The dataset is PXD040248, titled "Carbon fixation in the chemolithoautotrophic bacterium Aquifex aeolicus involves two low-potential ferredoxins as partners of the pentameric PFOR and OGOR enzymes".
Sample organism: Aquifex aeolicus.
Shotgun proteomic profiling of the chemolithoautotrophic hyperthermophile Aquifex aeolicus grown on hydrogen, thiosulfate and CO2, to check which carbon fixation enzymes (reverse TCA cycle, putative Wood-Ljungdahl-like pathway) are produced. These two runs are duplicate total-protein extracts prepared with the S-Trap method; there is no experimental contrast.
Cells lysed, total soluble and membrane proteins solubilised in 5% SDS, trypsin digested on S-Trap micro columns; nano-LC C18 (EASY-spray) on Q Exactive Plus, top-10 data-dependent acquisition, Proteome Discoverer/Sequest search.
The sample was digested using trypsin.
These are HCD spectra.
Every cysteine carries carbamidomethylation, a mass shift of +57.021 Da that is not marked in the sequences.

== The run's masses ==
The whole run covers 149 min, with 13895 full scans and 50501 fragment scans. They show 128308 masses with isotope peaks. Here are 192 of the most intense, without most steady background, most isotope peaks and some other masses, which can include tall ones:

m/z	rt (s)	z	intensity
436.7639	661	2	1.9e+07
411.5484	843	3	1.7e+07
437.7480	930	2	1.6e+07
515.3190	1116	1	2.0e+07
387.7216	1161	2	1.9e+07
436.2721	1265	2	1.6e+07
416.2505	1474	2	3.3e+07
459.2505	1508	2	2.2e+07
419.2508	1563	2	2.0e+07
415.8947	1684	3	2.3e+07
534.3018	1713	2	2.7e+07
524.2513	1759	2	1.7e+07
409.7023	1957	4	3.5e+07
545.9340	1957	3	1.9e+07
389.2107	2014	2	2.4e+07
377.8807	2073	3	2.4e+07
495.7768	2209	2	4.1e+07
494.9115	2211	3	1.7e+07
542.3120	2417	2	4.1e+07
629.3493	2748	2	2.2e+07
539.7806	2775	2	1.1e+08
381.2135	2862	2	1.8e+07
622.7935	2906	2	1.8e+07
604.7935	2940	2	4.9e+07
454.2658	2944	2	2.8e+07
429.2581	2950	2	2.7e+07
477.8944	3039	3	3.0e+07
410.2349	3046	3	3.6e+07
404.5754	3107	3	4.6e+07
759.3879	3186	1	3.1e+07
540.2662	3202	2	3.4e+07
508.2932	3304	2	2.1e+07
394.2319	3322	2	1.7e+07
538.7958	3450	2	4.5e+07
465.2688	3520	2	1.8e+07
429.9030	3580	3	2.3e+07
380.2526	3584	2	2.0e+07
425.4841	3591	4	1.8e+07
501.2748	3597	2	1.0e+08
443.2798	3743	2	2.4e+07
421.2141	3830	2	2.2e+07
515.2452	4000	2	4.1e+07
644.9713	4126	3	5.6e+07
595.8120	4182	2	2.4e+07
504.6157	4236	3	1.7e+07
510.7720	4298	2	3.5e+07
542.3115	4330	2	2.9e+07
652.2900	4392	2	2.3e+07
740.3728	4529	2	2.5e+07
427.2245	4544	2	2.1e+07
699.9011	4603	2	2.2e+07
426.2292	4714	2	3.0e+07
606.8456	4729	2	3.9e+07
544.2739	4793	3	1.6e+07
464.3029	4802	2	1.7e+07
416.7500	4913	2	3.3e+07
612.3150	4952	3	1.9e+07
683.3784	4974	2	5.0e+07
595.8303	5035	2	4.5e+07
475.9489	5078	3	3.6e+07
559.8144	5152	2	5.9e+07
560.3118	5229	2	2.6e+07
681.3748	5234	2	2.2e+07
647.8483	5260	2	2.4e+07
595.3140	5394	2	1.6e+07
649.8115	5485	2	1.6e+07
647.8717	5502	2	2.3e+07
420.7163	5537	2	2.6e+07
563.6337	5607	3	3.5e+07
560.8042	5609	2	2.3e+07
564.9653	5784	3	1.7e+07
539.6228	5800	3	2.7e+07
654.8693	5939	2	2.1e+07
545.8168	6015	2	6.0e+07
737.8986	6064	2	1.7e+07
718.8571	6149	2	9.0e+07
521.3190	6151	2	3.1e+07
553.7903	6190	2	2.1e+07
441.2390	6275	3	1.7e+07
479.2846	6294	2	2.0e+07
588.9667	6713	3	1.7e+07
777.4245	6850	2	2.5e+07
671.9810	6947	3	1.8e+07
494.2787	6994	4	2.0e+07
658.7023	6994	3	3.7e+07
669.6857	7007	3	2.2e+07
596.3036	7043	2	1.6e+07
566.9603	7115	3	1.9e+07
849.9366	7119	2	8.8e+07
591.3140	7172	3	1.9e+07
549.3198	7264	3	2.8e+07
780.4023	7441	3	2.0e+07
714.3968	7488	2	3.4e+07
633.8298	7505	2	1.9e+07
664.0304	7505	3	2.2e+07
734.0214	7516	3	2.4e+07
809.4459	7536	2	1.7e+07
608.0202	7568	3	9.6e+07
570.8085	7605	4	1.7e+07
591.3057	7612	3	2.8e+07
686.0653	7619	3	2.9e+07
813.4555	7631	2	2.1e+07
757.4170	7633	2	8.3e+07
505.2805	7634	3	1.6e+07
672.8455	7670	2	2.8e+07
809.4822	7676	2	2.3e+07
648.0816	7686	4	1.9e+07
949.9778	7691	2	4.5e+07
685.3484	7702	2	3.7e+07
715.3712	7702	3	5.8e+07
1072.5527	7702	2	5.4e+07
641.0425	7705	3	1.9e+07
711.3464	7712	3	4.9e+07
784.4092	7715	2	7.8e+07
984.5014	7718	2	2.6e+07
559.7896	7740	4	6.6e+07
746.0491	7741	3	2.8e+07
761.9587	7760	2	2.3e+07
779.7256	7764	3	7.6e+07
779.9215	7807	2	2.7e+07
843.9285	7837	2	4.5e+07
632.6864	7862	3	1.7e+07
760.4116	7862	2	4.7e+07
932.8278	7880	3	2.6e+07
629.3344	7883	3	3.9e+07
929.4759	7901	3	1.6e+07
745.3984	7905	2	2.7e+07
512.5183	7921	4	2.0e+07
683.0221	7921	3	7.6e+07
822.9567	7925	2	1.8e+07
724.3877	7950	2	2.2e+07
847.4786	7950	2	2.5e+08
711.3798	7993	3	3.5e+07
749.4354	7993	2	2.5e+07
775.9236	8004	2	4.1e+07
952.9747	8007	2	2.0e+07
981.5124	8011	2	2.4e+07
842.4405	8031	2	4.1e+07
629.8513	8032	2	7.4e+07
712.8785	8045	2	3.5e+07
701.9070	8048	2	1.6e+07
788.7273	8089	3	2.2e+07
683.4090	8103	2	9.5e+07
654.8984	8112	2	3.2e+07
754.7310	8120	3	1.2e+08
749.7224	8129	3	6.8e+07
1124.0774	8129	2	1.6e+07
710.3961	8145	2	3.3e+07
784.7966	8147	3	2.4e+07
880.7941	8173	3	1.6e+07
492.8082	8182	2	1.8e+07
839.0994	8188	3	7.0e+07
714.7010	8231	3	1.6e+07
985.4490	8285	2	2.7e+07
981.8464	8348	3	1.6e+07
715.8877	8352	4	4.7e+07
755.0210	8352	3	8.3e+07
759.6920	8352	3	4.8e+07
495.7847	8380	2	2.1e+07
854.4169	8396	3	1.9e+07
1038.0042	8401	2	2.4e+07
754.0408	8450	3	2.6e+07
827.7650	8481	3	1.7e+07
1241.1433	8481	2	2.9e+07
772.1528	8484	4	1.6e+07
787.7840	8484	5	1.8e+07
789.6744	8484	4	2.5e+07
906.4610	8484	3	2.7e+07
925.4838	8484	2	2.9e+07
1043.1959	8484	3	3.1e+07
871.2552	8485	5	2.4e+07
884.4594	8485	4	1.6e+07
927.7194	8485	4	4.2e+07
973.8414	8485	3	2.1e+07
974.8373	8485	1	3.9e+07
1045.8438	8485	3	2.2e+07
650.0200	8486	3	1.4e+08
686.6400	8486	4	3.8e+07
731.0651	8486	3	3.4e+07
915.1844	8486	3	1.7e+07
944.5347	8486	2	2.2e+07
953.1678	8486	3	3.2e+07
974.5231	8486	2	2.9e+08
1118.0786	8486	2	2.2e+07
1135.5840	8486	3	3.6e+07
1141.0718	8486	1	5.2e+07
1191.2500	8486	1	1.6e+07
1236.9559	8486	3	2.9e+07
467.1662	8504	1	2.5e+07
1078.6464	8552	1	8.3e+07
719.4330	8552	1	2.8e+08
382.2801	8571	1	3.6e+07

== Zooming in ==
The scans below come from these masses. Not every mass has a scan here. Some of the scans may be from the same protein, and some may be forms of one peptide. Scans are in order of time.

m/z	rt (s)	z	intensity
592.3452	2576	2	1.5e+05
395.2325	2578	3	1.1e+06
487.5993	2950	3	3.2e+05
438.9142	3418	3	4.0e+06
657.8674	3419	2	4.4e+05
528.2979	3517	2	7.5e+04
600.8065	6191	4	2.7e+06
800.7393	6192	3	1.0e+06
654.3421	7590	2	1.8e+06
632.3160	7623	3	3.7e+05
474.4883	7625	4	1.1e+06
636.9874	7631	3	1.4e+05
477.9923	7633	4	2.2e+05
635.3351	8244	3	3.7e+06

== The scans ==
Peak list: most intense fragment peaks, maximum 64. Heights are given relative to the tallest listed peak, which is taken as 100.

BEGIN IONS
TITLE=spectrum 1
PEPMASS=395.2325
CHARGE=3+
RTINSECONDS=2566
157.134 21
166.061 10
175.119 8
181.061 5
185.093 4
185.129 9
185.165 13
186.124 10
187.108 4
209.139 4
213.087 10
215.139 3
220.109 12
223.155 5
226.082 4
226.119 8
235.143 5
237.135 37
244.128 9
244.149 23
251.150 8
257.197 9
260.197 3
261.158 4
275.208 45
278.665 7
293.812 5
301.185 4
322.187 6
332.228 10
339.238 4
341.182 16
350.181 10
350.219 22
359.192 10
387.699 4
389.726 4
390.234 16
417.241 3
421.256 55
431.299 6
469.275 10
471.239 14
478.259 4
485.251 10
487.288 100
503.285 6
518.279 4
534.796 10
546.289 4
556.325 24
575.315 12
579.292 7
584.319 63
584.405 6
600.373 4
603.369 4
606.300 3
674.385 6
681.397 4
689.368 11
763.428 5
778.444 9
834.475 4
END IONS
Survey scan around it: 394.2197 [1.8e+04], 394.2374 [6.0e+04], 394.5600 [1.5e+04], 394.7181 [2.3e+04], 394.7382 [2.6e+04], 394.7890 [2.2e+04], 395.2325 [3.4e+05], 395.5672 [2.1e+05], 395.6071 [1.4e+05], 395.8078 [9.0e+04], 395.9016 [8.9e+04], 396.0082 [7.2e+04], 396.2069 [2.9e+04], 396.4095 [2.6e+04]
Best hit: VHIAYIPDKK - confident, 99%
Fragment annotation:
- internal-IA-28, 157.134
- internal-PD-28, 185.093
- internal-IA, 185.129
- y3-17^2+, 187.108
- a2, 209.139
- internal-PD, 213.087
- internal-HI-28, 223.155
- y4-18^2+, 235.143
- b2, 237.135
- internal-DK, 244.128
- y4^2+, 244.149
- internal-HI, 251.150
- y2-18, 257.197
- y2, 275.208
- internal-HIA, 322.187
- internal-PDK, 341.182
- b3, 350.219
- y3, 390.234
- b4, 421.256
- y4-18, 469.275
- internal-HIAY, 485.251
- y4, 487.288
- a5, 556.325
- b5, 584.319
- y5, 600.373
- y6, 763.428
- y7, 834.475

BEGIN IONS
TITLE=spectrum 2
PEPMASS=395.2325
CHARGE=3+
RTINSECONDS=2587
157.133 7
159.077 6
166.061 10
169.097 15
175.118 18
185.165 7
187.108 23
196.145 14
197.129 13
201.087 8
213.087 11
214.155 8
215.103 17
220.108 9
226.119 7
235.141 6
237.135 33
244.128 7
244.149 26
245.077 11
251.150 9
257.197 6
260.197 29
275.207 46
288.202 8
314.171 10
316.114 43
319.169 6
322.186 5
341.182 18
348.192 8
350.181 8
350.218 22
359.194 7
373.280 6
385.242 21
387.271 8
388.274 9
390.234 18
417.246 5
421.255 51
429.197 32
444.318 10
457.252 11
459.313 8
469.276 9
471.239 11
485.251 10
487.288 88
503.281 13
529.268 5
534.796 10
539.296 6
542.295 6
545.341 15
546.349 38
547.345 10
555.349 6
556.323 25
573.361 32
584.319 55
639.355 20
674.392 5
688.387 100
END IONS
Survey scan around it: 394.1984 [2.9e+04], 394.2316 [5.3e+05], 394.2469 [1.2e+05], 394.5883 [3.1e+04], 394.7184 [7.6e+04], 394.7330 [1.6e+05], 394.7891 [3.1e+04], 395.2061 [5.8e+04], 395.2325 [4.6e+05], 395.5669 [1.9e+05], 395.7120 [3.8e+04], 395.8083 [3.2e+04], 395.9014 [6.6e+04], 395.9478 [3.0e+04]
Same precursor as scan 1 and at about the same time. The peaks in common include scan 1's b2, b3, b4, b5, y2, y3, y4 and y4^2+.
Best hit: VHIAYIPDKK - confident, 99%
Fragment annotation:
- y3-17^2+, 187.108
- y4-18^2+, 235.141
- b2, 237.135
- y4^2+, 244.149
- y2-18, 257.197
- y2, 275.207
- internal-HIA, 322.186
- internal-PDK, 341.182
- internal-IAY, 348.192
- b3, 350.218
- y3, 390.234
- b4, 421.255
- y4-18, 469.276
- internal-HIAY, 485.251
- y4, 487.288
- a5, 556.323
- b5, 584.319

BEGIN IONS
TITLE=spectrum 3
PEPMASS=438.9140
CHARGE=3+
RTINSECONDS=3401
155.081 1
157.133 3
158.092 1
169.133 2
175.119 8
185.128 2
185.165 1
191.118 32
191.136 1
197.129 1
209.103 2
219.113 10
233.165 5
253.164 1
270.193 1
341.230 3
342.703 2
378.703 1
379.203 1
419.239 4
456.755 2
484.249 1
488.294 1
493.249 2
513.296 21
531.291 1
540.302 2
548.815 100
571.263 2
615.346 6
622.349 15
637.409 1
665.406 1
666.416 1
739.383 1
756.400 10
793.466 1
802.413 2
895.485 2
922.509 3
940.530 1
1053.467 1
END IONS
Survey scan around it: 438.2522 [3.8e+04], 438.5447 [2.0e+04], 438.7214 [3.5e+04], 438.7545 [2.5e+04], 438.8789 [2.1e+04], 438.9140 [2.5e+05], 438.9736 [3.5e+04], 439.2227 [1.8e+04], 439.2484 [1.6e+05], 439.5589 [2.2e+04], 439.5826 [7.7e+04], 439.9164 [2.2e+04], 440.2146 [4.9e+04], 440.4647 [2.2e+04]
Best hit: AFALRPQVQER - confident, 99%
Fragment annotation:
- internal-AL-28, 157.133
- y1-17, 158.092
- y1, 175.119
- internal-AL, 185.128
- a2, 191.118
- b2, 219.113
- internal-LR, 270.193
- internal-ALR, 341.230
- y6^2+, 378.703
- y7^2+, 456.755
- internal-FALR, 488.294
- y8^2+, 513.296
- y4, 531.291
- y9-17^2+, 540.302
- y9^2+, 548.815
- y10^2+, 622.349
- y6, 756.400

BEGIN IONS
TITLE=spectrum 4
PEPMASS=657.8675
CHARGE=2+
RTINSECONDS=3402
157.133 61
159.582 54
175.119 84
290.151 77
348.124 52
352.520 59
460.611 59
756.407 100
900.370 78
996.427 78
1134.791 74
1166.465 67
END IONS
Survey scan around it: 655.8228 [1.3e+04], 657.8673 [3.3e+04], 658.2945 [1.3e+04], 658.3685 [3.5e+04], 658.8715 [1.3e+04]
Best hit: AFALRPQVQER - probable, 90%
Fragment annotation:
- y1, 175.119
- b3, 290.151
- y6, 756.407

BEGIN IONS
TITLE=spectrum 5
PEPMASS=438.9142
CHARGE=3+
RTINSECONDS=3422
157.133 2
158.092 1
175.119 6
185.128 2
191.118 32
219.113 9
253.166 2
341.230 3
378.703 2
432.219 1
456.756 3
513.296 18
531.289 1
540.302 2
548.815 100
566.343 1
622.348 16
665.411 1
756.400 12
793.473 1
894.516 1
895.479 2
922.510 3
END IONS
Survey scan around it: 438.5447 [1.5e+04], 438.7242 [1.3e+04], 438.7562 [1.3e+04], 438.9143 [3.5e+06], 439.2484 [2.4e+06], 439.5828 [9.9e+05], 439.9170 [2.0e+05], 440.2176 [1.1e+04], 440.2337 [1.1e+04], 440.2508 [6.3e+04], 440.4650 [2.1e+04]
The same precursor as scan 3 and at about the same time. Recurring here: scan 3's y1, y4, y6, y6^2+, y7^2+, y8^2+, y9^2+ and y10^2+.
Best hit: AFALRPQVQER - confident, 99%
Fragment annotation:
- internal-AL-28, 157.133
- y1-17, 158.092
- y1, 175.119
- internal-AL, 185.128
- a2, 191.118
- b2, 219.113
- internal-ALR, 341.230
- y6^2+, 378.703
- y3, 432.219
- y7^2+, 456.756
- y8^2+, 513.296
- y4, 531.289
- y9-17^2+, 540.302
- y9^2+, 548.815
- y10^2+, 622.348
- y6, 756.400
- y7-17, 895.479

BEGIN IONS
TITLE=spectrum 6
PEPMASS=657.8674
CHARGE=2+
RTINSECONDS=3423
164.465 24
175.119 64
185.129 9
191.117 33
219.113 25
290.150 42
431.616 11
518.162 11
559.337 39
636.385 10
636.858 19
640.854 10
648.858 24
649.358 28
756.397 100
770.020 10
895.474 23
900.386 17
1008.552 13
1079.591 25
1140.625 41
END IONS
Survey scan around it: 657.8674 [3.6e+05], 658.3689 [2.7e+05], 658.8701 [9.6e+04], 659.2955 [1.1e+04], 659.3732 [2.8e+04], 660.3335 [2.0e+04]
The same neutral mass as scan 3, in a different charge state and at about the same time. Recurring here: scan 3's b2, y1 and y6.
Best hit: AFALRPQVQER - probable, 90%
Fragment annotation:
- y1, 175.119
- internal-AL, 185.129
- a2, 191.117
- b2, 219.113
- b3, 290.150
- b5, 559.337
- precursor-18^2+, 648.858
- precursor-17^2+, 649.358
- y6, 756.397
- y7-17, 895.474
- y8-17, 1008.552
- y9-17, 1079.591
- b10, 1140.625

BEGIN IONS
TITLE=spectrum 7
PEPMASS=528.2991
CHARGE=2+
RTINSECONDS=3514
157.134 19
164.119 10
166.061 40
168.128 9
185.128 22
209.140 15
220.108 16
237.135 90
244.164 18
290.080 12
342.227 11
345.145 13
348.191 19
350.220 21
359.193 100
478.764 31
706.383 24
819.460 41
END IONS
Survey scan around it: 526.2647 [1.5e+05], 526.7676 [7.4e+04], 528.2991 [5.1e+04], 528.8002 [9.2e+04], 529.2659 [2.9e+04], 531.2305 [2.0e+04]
Compared with scan 1, this peptide measures about 128.09 Da lighter. Shared peaks include scan 1's b2 and b3. Moved by the same mass: that scan's y4 to 359.193 (y3 here), y7 to 706.383 (y6 here).
Best hit: VHIAYIPDK - confident, 99%
Fragment annotation:
- internal-IA-28, 157.134
- internal-IA, 185.128
- a2, 209.140
- b2, 237.135
- internal-IAY, 348.191
- b3, 350.220
- y3, 359.193
- y8^2+, 478.764
- y6, 706.383
- y7, 819.460

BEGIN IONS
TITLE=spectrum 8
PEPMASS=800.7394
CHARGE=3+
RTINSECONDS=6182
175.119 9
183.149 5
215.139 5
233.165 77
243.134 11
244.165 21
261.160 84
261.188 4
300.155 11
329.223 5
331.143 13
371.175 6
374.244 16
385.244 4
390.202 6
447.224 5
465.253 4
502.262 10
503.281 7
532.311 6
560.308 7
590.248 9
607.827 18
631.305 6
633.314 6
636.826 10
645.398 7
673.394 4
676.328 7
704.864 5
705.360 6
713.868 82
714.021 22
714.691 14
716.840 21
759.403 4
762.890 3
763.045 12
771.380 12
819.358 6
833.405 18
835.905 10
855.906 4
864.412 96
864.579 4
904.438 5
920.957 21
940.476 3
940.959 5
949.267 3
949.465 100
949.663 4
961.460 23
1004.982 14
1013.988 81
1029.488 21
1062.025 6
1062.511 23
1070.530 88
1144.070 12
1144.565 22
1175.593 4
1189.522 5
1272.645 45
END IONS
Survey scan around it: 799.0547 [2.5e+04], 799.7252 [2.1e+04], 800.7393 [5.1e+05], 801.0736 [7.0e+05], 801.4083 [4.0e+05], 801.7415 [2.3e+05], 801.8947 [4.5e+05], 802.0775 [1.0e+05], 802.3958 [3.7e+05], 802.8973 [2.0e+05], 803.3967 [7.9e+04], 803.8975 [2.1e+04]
Best hit: LFLEGIGEDPDREGLKETPER - confident, 99%
Fragment annotation:
- y1, 175.119
- internal-LE-28, 215.139
- a2, 233.165
- internal-LE, 243.134
- b2, 261.160
- internal-LEG, 300.155
- b3, 374.244
- internal-FLE, 390.202
- internal-FLEG, 447.224
- y8^2+, 465.253
- y4, 502.262
- a5, 532.311
- b5, 560.308
- y10^2+, 607.827
- y5, 631.305
- a6, 645.398
- b6, 673.394
- y18^3+, 676.328
- y12-18^2+, 704.864
- y12-17^2+, 705.360
- y12^2+, 713.868
- y19^3+, 714.021
- y6, 759.403
- y20^3+, 763.045
- y13^2+, 771.380
- y14^2+, 835.905
- y15-17^2+, 855.906
- y15^2+, 864.412
- y16^2+, 920.957
- y17^2+, 949.465
- y18-18^2+, 1004.982
- y18^2+, 1013.988
- y19-17^2+, 1062.025
- y19^2+, 1070.530
- y20^2+, 1144.070
- y20^2+ isotope, 1144.565

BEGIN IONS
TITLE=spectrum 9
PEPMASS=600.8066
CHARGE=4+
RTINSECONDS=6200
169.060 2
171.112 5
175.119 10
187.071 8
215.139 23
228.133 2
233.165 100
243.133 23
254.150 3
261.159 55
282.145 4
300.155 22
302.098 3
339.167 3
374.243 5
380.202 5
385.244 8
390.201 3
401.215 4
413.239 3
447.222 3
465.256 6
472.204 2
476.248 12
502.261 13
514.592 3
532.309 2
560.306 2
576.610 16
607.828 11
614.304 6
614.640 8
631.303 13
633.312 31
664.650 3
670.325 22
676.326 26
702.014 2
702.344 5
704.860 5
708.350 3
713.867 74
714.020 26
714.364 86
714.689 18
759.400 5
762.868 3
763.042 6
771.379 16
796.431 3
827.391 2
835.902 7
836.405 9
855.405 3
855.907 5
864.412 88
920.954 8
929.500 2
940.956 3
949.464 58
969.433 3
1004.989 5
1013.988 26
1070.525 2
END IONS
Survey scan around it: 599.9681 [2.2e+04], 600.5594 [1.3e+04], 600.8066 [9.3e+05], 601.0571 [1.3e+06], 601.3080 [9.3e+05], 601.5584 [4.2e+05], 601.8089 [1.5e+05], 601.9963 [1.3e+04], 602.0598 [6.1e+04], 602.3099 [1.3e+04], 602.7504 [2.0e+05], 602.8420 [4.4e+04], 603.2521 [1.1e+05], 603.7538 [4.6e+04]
Same neutral mass as scan 8, in a different charge state and at about the same time. Shared peaks include that scan's y15^2+, y16^2+, y17^2+, y18^2+, y18^3+, y19^2+, y19^3+ and y20^3+.
Best hit: LFLEGIGEDPDREGLKETPER - confident, 99%
Fragment annotation:
- internal-EG-18, 169.060
- internal-GI, 171.112
- y1, 175.119
- internal-EG, 187.071
- internal-LE-28, 215.139
- internal-GIG, 228.133
- a2, 233.165
- internal-LE, 243.133
- b2, 261.159
- internal-LEG-18, 282.145
- internal-LEG, 300.155
- internal-GED, 302.098
- b3, 374.243
- y6^2+, 380.202
- internal-FLE, 390.201
- y3, 401.215
- internal-LEGI, 413.239
- internal-FLEG, 447.222
- y8^2+, 465.256
- y12^3+, 476.248
- y4, 502.261
- y13^3+, 514.592
- a5, 532.309
- b5, 560.306
- y15^3+, 576.610
- y10^2+, 607.828
- y16^3+, 614.304
- y16^3+ isotope, 614.640
- y5, 631.303
- y17^3+, 633.312
- y18^3+, 676.326
- y12-18^2+, 704.860
- y12^2+, 713.867
- y19^3+, 714.020
- y12^2+ isotope, 714.364
- y6, 759.400
- y13-17^2+, 762.868
- y20^3+, 763.042
- y13^2+, 771.379
- y14-17^2+, 827.391
- y14^2+, 835.902
- y14^2+ isotope, 836.405
- y15-18^2+, 855.405
- y15-17^2+, 855.907
- y15^2+, 864.412
- y16^2+, 920.954
- y8, 929.500
- y17^2+, 949.464
- y18-18^2+, 1004.989
- y18^2+, 1013.988
- y19^2+, 1070.525

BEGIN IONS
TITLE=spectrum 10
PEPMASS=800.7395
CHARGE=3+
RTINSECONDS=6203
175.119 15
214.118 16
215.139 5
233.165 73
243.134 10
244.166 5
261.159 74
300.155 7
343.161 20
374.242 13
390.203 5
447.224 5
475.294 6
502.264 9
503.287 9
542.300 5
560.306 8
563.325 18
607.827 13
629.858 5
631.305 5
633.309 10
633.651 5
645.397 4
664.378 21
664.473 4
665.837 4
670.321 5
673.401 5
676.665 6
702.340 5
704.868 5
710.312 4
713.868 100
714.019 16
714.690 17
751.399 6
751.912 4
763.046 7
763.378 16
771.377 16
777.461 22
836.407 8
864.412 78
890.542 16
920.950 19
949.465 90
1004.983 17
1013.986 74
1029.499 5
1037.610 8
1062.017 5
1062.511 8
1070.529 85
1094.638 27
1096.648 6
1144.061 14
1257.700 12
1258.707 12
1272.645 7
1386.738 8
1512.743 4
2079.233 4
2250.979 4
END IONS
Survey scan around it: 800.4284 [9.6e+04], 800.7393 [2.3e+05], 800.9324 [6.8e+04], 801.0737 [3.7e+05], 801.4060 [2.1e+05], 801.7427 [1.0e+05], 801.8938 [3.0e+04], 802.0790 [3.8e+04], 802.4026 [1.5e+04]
Same precursor as scan 8 and at about the same time. Shared peaks include scan 8's y15^2+, y16^2+, y17^2+, y18^2+, y19^2+, y19^3+, y20^2+ and y20^3+.
Best hit: LFLEGIGEDPDREGLKETPER - confident, 99%
Fragment annotation:
- y1, 175.119
- internal-LE-28, 215.139
- a2, 233.165
- internal-LE, 243.134
- b2, 261.159
- internal-LEG, 300.155
- b3, 374.242
- internal-FLE, 390.203
- internal-FLEG, 447.224
- a4, 475.294
- y4, 502.264
- b4, 503.287
- b5-18, 542.300
- b5, 560.306
- y10^2+, 607.827
- y5, 631.305
- y12-18^2+, 704.868
- y12^2+, 713.868
- y19^3+, 714.019
- y20^3+, 763.046
- y20^3+ isotope, 763.378
- y13^2+, 771.377
- y15^2+, 864.412
- y16^2+, 920.950
- y17^2+, 949.465
- y18-18^2+, 1004.983
- y18^2+, 1013.986
- y19-17^2+, 1062.017
- y19-17^2+ isotope, 1062.511
- y19^2+, 1070.529
- y20^2+, 1144.061
Looks chimeric with: VNEYGFLITPYRK (2+, m/z 800.43): b2 214.118, b3 343.161, y4 563.325, y5 664.378, b6 710.312, y6 777.461, y7 890.542, y8 1037.610, y9 1094.638, y10 1257.700, y11 1386.738

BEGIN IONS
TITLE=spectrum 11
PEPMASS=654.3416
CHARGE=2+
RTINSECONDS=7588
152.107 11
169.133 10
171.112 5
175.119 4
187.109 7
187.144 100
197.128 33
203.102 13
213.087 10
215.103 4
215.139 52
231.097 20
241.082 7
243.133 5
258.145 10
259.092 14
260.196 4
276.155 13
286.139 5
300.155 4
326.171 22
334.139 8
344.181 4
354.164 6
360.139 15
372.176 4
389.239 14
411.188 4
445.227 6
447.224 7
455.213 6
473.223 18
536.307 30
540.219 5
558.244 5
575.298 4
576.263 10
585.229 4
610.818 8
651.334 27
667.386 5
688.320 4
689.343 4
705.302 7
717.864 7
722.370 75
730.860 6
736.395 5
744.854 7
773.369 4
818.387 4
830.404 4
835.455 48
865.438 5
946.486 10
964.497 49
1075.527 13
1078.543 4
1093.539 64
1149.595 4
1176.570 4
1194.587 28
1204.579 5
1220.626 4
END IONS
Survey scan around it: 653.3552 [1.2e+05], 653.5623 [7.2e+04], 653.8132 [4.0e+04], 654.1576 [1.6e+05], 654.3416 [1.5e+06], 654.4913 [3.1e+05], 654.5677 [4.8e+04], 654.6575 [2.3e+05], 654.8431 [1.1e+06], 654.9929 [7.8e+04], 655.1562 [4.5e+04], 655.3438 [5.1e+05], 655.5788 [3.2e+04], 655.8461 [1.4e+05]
Best hit: LTEEIADFLEK - confident, 99%
Fragment annotation:
- a2, 187.144
- b2-18, 197.128
- internal-TE-28, 203.102
- internal-TE-18, 213.087
- b2, 215.139
- internal-TE, 231.097
- internal-EE-18, 241.082
- internal-EI, 243.133
- y2-18, 258.145
- internal-EE, 259.092
- y2, 276.155
- internal-IAD, 300.155
- y5^2+, 326.171
- internal-ADF, 334.139
- b3, 344.181
- internal-EEI-18, 354.164
- internal-TEE, 360.139
- internal-EEI, 372.176
- y3, 389.239
- a4, 445.227
- internal-IADF, 447.224
- b4-18, 455.213
- b4, 473.223
- y4, 536.307
- y5, 651.334
- y6, 722.370
- y7, 835.455
- y8-18, 946.486
- y8, 964.497
- y9-18, 1075.527
- y9, 1093.539
- y10-18, 1176.570
- y10, 1194.587

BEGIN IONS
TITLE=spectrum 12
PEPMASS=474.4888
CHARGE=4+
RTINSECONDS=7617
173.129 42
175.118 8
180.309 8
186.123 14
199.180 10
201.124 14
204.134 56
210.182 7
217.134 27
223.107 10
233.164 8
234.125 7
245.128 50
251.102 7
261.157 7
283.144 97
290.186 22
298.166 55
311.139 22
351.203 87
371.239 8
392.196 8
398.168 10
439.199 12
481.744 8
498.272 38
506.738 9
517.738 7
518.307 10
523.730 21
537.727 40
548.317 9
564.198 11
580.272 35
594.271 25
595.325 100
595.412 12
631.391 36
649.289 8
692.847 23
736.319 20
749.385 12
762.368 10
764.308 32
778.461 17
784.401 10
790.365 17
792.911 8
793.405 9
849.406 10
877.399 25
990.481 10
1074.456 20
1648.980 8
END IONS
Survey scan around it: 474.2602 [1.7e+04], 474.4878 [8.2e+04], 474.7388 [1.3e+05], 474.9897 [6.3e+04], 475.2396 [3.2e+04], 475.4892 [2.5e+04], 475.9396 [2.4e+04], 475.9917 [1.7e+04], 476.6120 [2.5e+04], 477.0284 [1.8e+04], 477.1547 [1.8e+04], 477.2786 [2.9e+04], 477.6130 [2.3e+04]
Best hit: FYSLCEHHLLPFFGK - confident, 99%
Fragment annotation:
- internal-SL-28, 173.129
- y2-18, 186.123
- internal-SL, 201.124
- y2, 204.134
- internal-PF-28, 217.134
- internal-YS-28, 223.107
- internal-PF, 245.128
- internal-YS, 251.102
- a2, 283.144
- y5^2+, 298.166
- b2, 311.139
- y3, 351.203
- internal-PFF, 392.196
- b3, 398.168
- y4, 498.272
- b8^2+, 537.727
- internal-CEHH, 564.198
- b9^2+, 594.271
- y5, 595.325
- y11^2+, 692.847
- y12^2+, 749.385
- y13-17^2+, 784.401
- y13^2+, 792.911
- b8, 1074.456

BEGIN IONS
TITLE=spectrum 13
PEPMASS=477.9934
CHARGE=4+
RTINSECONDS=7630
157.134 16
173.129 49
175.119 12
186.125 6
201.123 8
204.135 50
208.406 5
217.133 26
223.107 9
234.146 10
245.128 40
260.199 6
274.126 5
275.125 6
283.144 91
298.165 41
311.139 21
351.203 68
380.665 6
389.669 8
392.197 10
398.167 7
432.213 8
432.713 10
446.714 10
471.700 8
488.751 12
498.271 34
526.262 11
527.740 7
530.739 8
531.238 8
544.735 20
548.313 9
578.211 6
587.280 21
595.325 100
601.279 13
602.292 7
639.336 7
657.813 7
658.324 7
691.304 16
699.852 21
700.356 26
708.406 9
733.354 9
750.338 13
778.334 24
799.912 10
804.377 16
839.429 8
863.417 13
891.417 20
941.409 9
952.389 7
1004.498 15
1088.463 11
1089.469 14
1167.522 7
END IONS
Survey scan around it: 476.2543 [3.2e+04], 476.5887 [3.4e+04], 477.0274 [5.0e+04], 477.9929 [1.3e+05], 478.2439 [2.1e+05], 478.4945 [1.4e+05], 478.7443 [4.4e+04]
Relative to scan 12, this peptide measures about 14.02 Da heavier. Shared peaks include that scan's b2, b3, y2, y3, y4, y5 and y5^2+. Moved by the same mass, divided by the ion's charge: that scan's b8 to 1088.463, b8^2+ to 544.735, b9^2+ to 601.279, y11^2+ to 699.852, y13^2+ to 799.912.
Best hit: FYSLCE[+14.0157]HHLLPFFGK - probable, 90%
Fragment annotation:
- internal-SL-28, 173.129
- y2-18, 186.125
- internal-SL, 201.123
- y2, 204.135
- internal-PF-28, 217.133
- internal-PF, 245.128
- internal-HH, 275.125
- a2, 283.144
- y5^2+, 298.165
- b2, 311.139
- y3, 351.203
- internal-PFF, 392.197
- b3, 398.167
- y4, 498.271
- b8^2+, 544.735
- y9^2+, 548.313
- internal-CE[+14.0157]HH, 578.211
- y5, 595.325
- b9^2+, 601.279
- b10^2+, 657.813
- y11^2+, 699.852
- y11^2+ isotope, 700.356
- y6, 708.406
- y13^2+, 799.912
- b8, 1088.463
- b8 isotope, 1089.469

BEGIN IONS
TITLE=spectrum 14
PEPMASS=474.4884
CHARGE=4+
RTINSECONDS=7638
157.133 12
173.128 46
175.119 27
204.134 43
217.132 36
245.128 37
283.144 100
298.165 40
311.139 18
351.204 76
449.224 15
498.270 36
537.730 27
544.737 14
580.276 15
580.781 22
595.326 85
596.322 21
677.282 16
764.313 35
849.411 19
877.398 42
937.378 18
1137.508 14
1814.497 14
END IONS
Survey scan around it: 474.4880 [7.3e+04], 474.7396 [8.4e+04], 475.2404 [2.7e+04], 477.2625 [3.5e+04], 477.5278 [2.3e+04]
Same precursor as scan 12 and at about the same time. The peaks in common include scan 12's b2, b8^2+, y2, y3, y4, y5 and y5^2+.
Best hit: FYSLCEHHLLPFFGK - confident, 99%
Fragment annotation:
- y2, 204.134
- internal-PF-28, 217.132
- internal-PF, 245.128
- a2, 283.144
- y5^2+, 298.165
- b2, 311.139
- y3, 351.204
- y4, 498.270
- b8^2+, 537.730
- y5, 595.326
- b7, 937.378

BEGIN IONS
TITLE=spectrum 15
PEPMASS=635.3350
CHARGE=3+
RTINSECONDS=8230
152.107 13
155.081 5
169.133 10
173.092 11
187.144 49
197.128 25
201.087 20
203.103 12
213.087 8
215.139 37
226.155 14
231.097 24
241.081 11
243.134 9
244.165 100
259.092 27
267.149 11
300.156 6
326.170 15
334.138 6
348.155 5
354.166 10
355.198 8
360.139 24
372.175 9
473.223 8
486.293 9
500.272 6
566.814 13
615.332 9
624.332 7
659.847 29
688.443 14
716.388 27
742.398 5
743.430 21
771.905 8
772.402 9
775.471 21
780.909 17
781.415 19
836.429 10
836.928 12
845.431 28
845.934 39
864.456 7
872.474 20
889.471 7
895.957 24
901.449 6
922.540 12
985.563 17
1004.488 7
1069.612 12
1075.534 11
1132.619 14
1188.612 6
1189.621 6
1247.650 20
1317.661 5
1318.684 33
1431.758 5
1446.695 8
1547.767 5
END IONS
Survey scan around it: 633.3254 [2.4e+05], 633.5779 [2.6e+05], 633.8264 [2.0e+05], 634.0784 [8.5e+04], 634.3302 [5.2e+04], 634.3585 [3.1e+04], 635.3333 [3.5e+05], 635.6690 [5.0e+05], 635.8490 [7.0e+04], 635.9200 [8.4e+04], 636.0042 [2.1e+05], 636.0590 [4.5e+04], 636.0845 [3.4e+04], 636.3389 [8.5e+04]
Against scan 11, this peptide measures about 596.31 Da heavier. The peaks in common include scan 11's b2 and b4. Moved by the same mass, divided by the ion's charge: that scan's y2 to 872.474 (y7 here), y3 to 985.563 (y8 here), y4 to 1132.619 (y9 here), y5 to 1247.650 (y10 here), y5^2+ to 624.332 (y10^2+ here).
Best hit: LTEEIADFLEKELEPK - confident, 99%
Fragment annotation:
- a2, 187.144
- b2-18, 197.128
- internal-TE-28, 203.103
- internal-TE-18, 213.087
- b2, 215.139
- y2-18, 226.155
- internal-TE, 231.097
- internal-EE-18, 241.081
- internal-EI, 243.134
- y2, 244.165
- internal-EE, 259.092
- internal-IAD, 300.156
- b3-18, 326.170
- internal-ADF, 334.138
- internal-EEI-18, 354.166
- y3-18, 355.198
- internal-TEE, 360.139
- internal-EEI, 372.175
- b4, 473.223
- y4, 486.293
- internal-LEKE, 500.272
- y9^2+, 566.814
- y5, 615.332
- y10^2+, 624.332
- y11^2+, 659.847
- y12^2+, 716.388
- y6, 743.430
- y13-18^2+, 771.905
- y13-17^2+, 772.402
- y13^2+, 780.909
- y13^2+ isotope, 781.415
- y14-18^2+, 836.429
- y14-17^2+, 836.928
- y14^2+, 845.431
- y14^2+ isotope, 845.934
- y7, 872.474
- y15^2+, 895.957
- y8, 985.563
- y9, 1132.619
- y10, 1247.650
- y11, 1318.684
- y12, 1431.758
Looks chimeric with: AEFFSPIALFK (2+, m/z 635.35): b2 201.087, b3 348.155, y6 688.443, y7 775.471, y8 922.540, y9 1069.612

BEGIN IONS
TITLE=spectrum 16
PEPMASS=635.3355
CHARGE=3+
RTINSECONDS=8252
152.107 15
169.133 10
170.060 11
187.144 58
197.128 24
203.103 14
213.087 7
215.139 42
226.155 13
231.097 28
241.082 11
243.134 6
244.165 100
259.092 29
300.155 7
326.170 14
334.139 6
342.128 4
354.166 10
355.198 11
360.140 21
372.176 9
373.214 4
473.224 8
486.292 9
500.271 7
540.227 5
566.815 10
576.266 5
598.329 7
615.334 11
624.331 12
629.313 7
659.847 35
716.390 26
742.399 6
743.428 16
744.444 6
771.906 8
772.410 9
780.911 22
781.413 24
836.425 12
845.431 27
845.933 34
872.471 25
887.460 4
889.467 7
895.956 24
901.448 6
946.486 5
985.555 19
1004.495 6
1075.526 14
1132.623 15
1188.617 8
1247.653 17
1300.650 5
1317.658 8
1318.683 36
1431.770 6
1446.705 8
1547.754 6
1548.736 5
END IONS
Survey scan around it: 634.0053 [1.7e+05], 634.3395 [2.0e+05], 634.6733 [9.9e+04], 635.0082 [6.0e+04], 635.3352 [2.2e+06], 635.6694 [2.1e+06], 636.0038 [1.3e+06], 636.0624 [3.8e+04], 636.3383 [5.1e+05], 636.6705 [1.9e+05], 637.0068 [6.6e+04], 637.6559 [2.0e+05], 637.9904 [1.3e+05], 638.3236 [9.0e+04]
Same precursor as scan 15 and at about the same time. Shared peaks include scan 15's y10^2+, y11, y11^2+, y12, y12^2+, y13^2+, y14^2+ and y15^2+.
Best hit: LTEEIADFLEKELEPK - confident, 99%
Fragment annotation:
- a2, 187.144
- b2-18, 197.128
- internal-TE-28, 203.103
- internal-TE-18, 213.087
- b2, 215.139
- y2-18, 226.155
- internal-TE, 231.097
- internal-EE-18, 241.082
- internal-EI, 243.134
- y2, 244.165
- internal-EE, 259.092
- internal-IAD, 300.155
- b3-18, 326.170
- internal-ADF, 334.139
- internal-TEE-18, 342.128
- internal-EEI-18, 354.166
- y3-18, 355.198
- internal-TEE, 360.140
- internal-EEI, 372.176
- b4, 473.224
- y4, 486.292
- internal-LEKE, 500.271
- y9^2+, 566.815
- y5, 615.334
- y10^2+, 624.331
- y11^2+, 659.847
- y12^2+, 716.390
- y6, 743.428
- y13-18^2+, 771.906
- y13-18^2+ isotope, 772.410
- y13^2+, 780.911
- y13^2+ isotope, 781.413
- y14-18^2+, 836.425
- y14^2+, 845.431
- y14^2+ isotope, 845.933
- y7, 872.471
- y15^2+, 895.956
- y8, 985.555
- y9, 1132.623
- y10, 1247.653
- y11, 1318.683
- y12, 1431.770

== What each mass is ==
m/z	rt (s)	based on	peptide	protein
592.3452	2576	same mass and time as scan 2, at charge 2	VHIAYIPDKK	folE
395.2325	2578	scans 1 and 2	VHIAYIPDKK	folE
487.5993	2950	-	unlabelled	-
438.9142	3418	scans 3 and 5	AFALRPQVQER	folE
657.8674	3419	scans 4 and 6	AFALRPQVQER	folE
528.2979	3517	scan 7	VHIAYIPDK	folE
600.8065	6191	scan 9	LFLEGIGEDPDREGLKETPER	folE
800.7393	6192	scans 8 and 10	LFLEGIGEDPDREGLKETPER	folE
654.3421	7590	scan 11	LTEEIADFLEK	folE
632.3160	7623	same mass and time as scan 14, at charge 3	FYSLCEHHLLPFFGK	folE
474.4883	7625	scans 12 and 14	FYSLCEHHLLPFFGK	folE
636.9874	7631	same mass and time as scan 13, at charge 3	FYSLCE[+14.0157]HHLLPFFGK	folE
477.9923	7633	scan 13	FYSLCE[+14.0157]HHLLPFFGK	folE
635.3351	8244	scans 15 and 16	LTEEIADFLEKELEPK	folE

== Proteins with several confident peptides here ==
- Scans 1, 2, 3, 4, 5, 6, 7, 8, 9, 10, 11, 12, 13, 14, 15 and 16: 7 peptides of GTP cyclohydrolase 1 (folE, O66603). These scans cover residues 14-34, 70-94 and 107-133 of its 184 residues.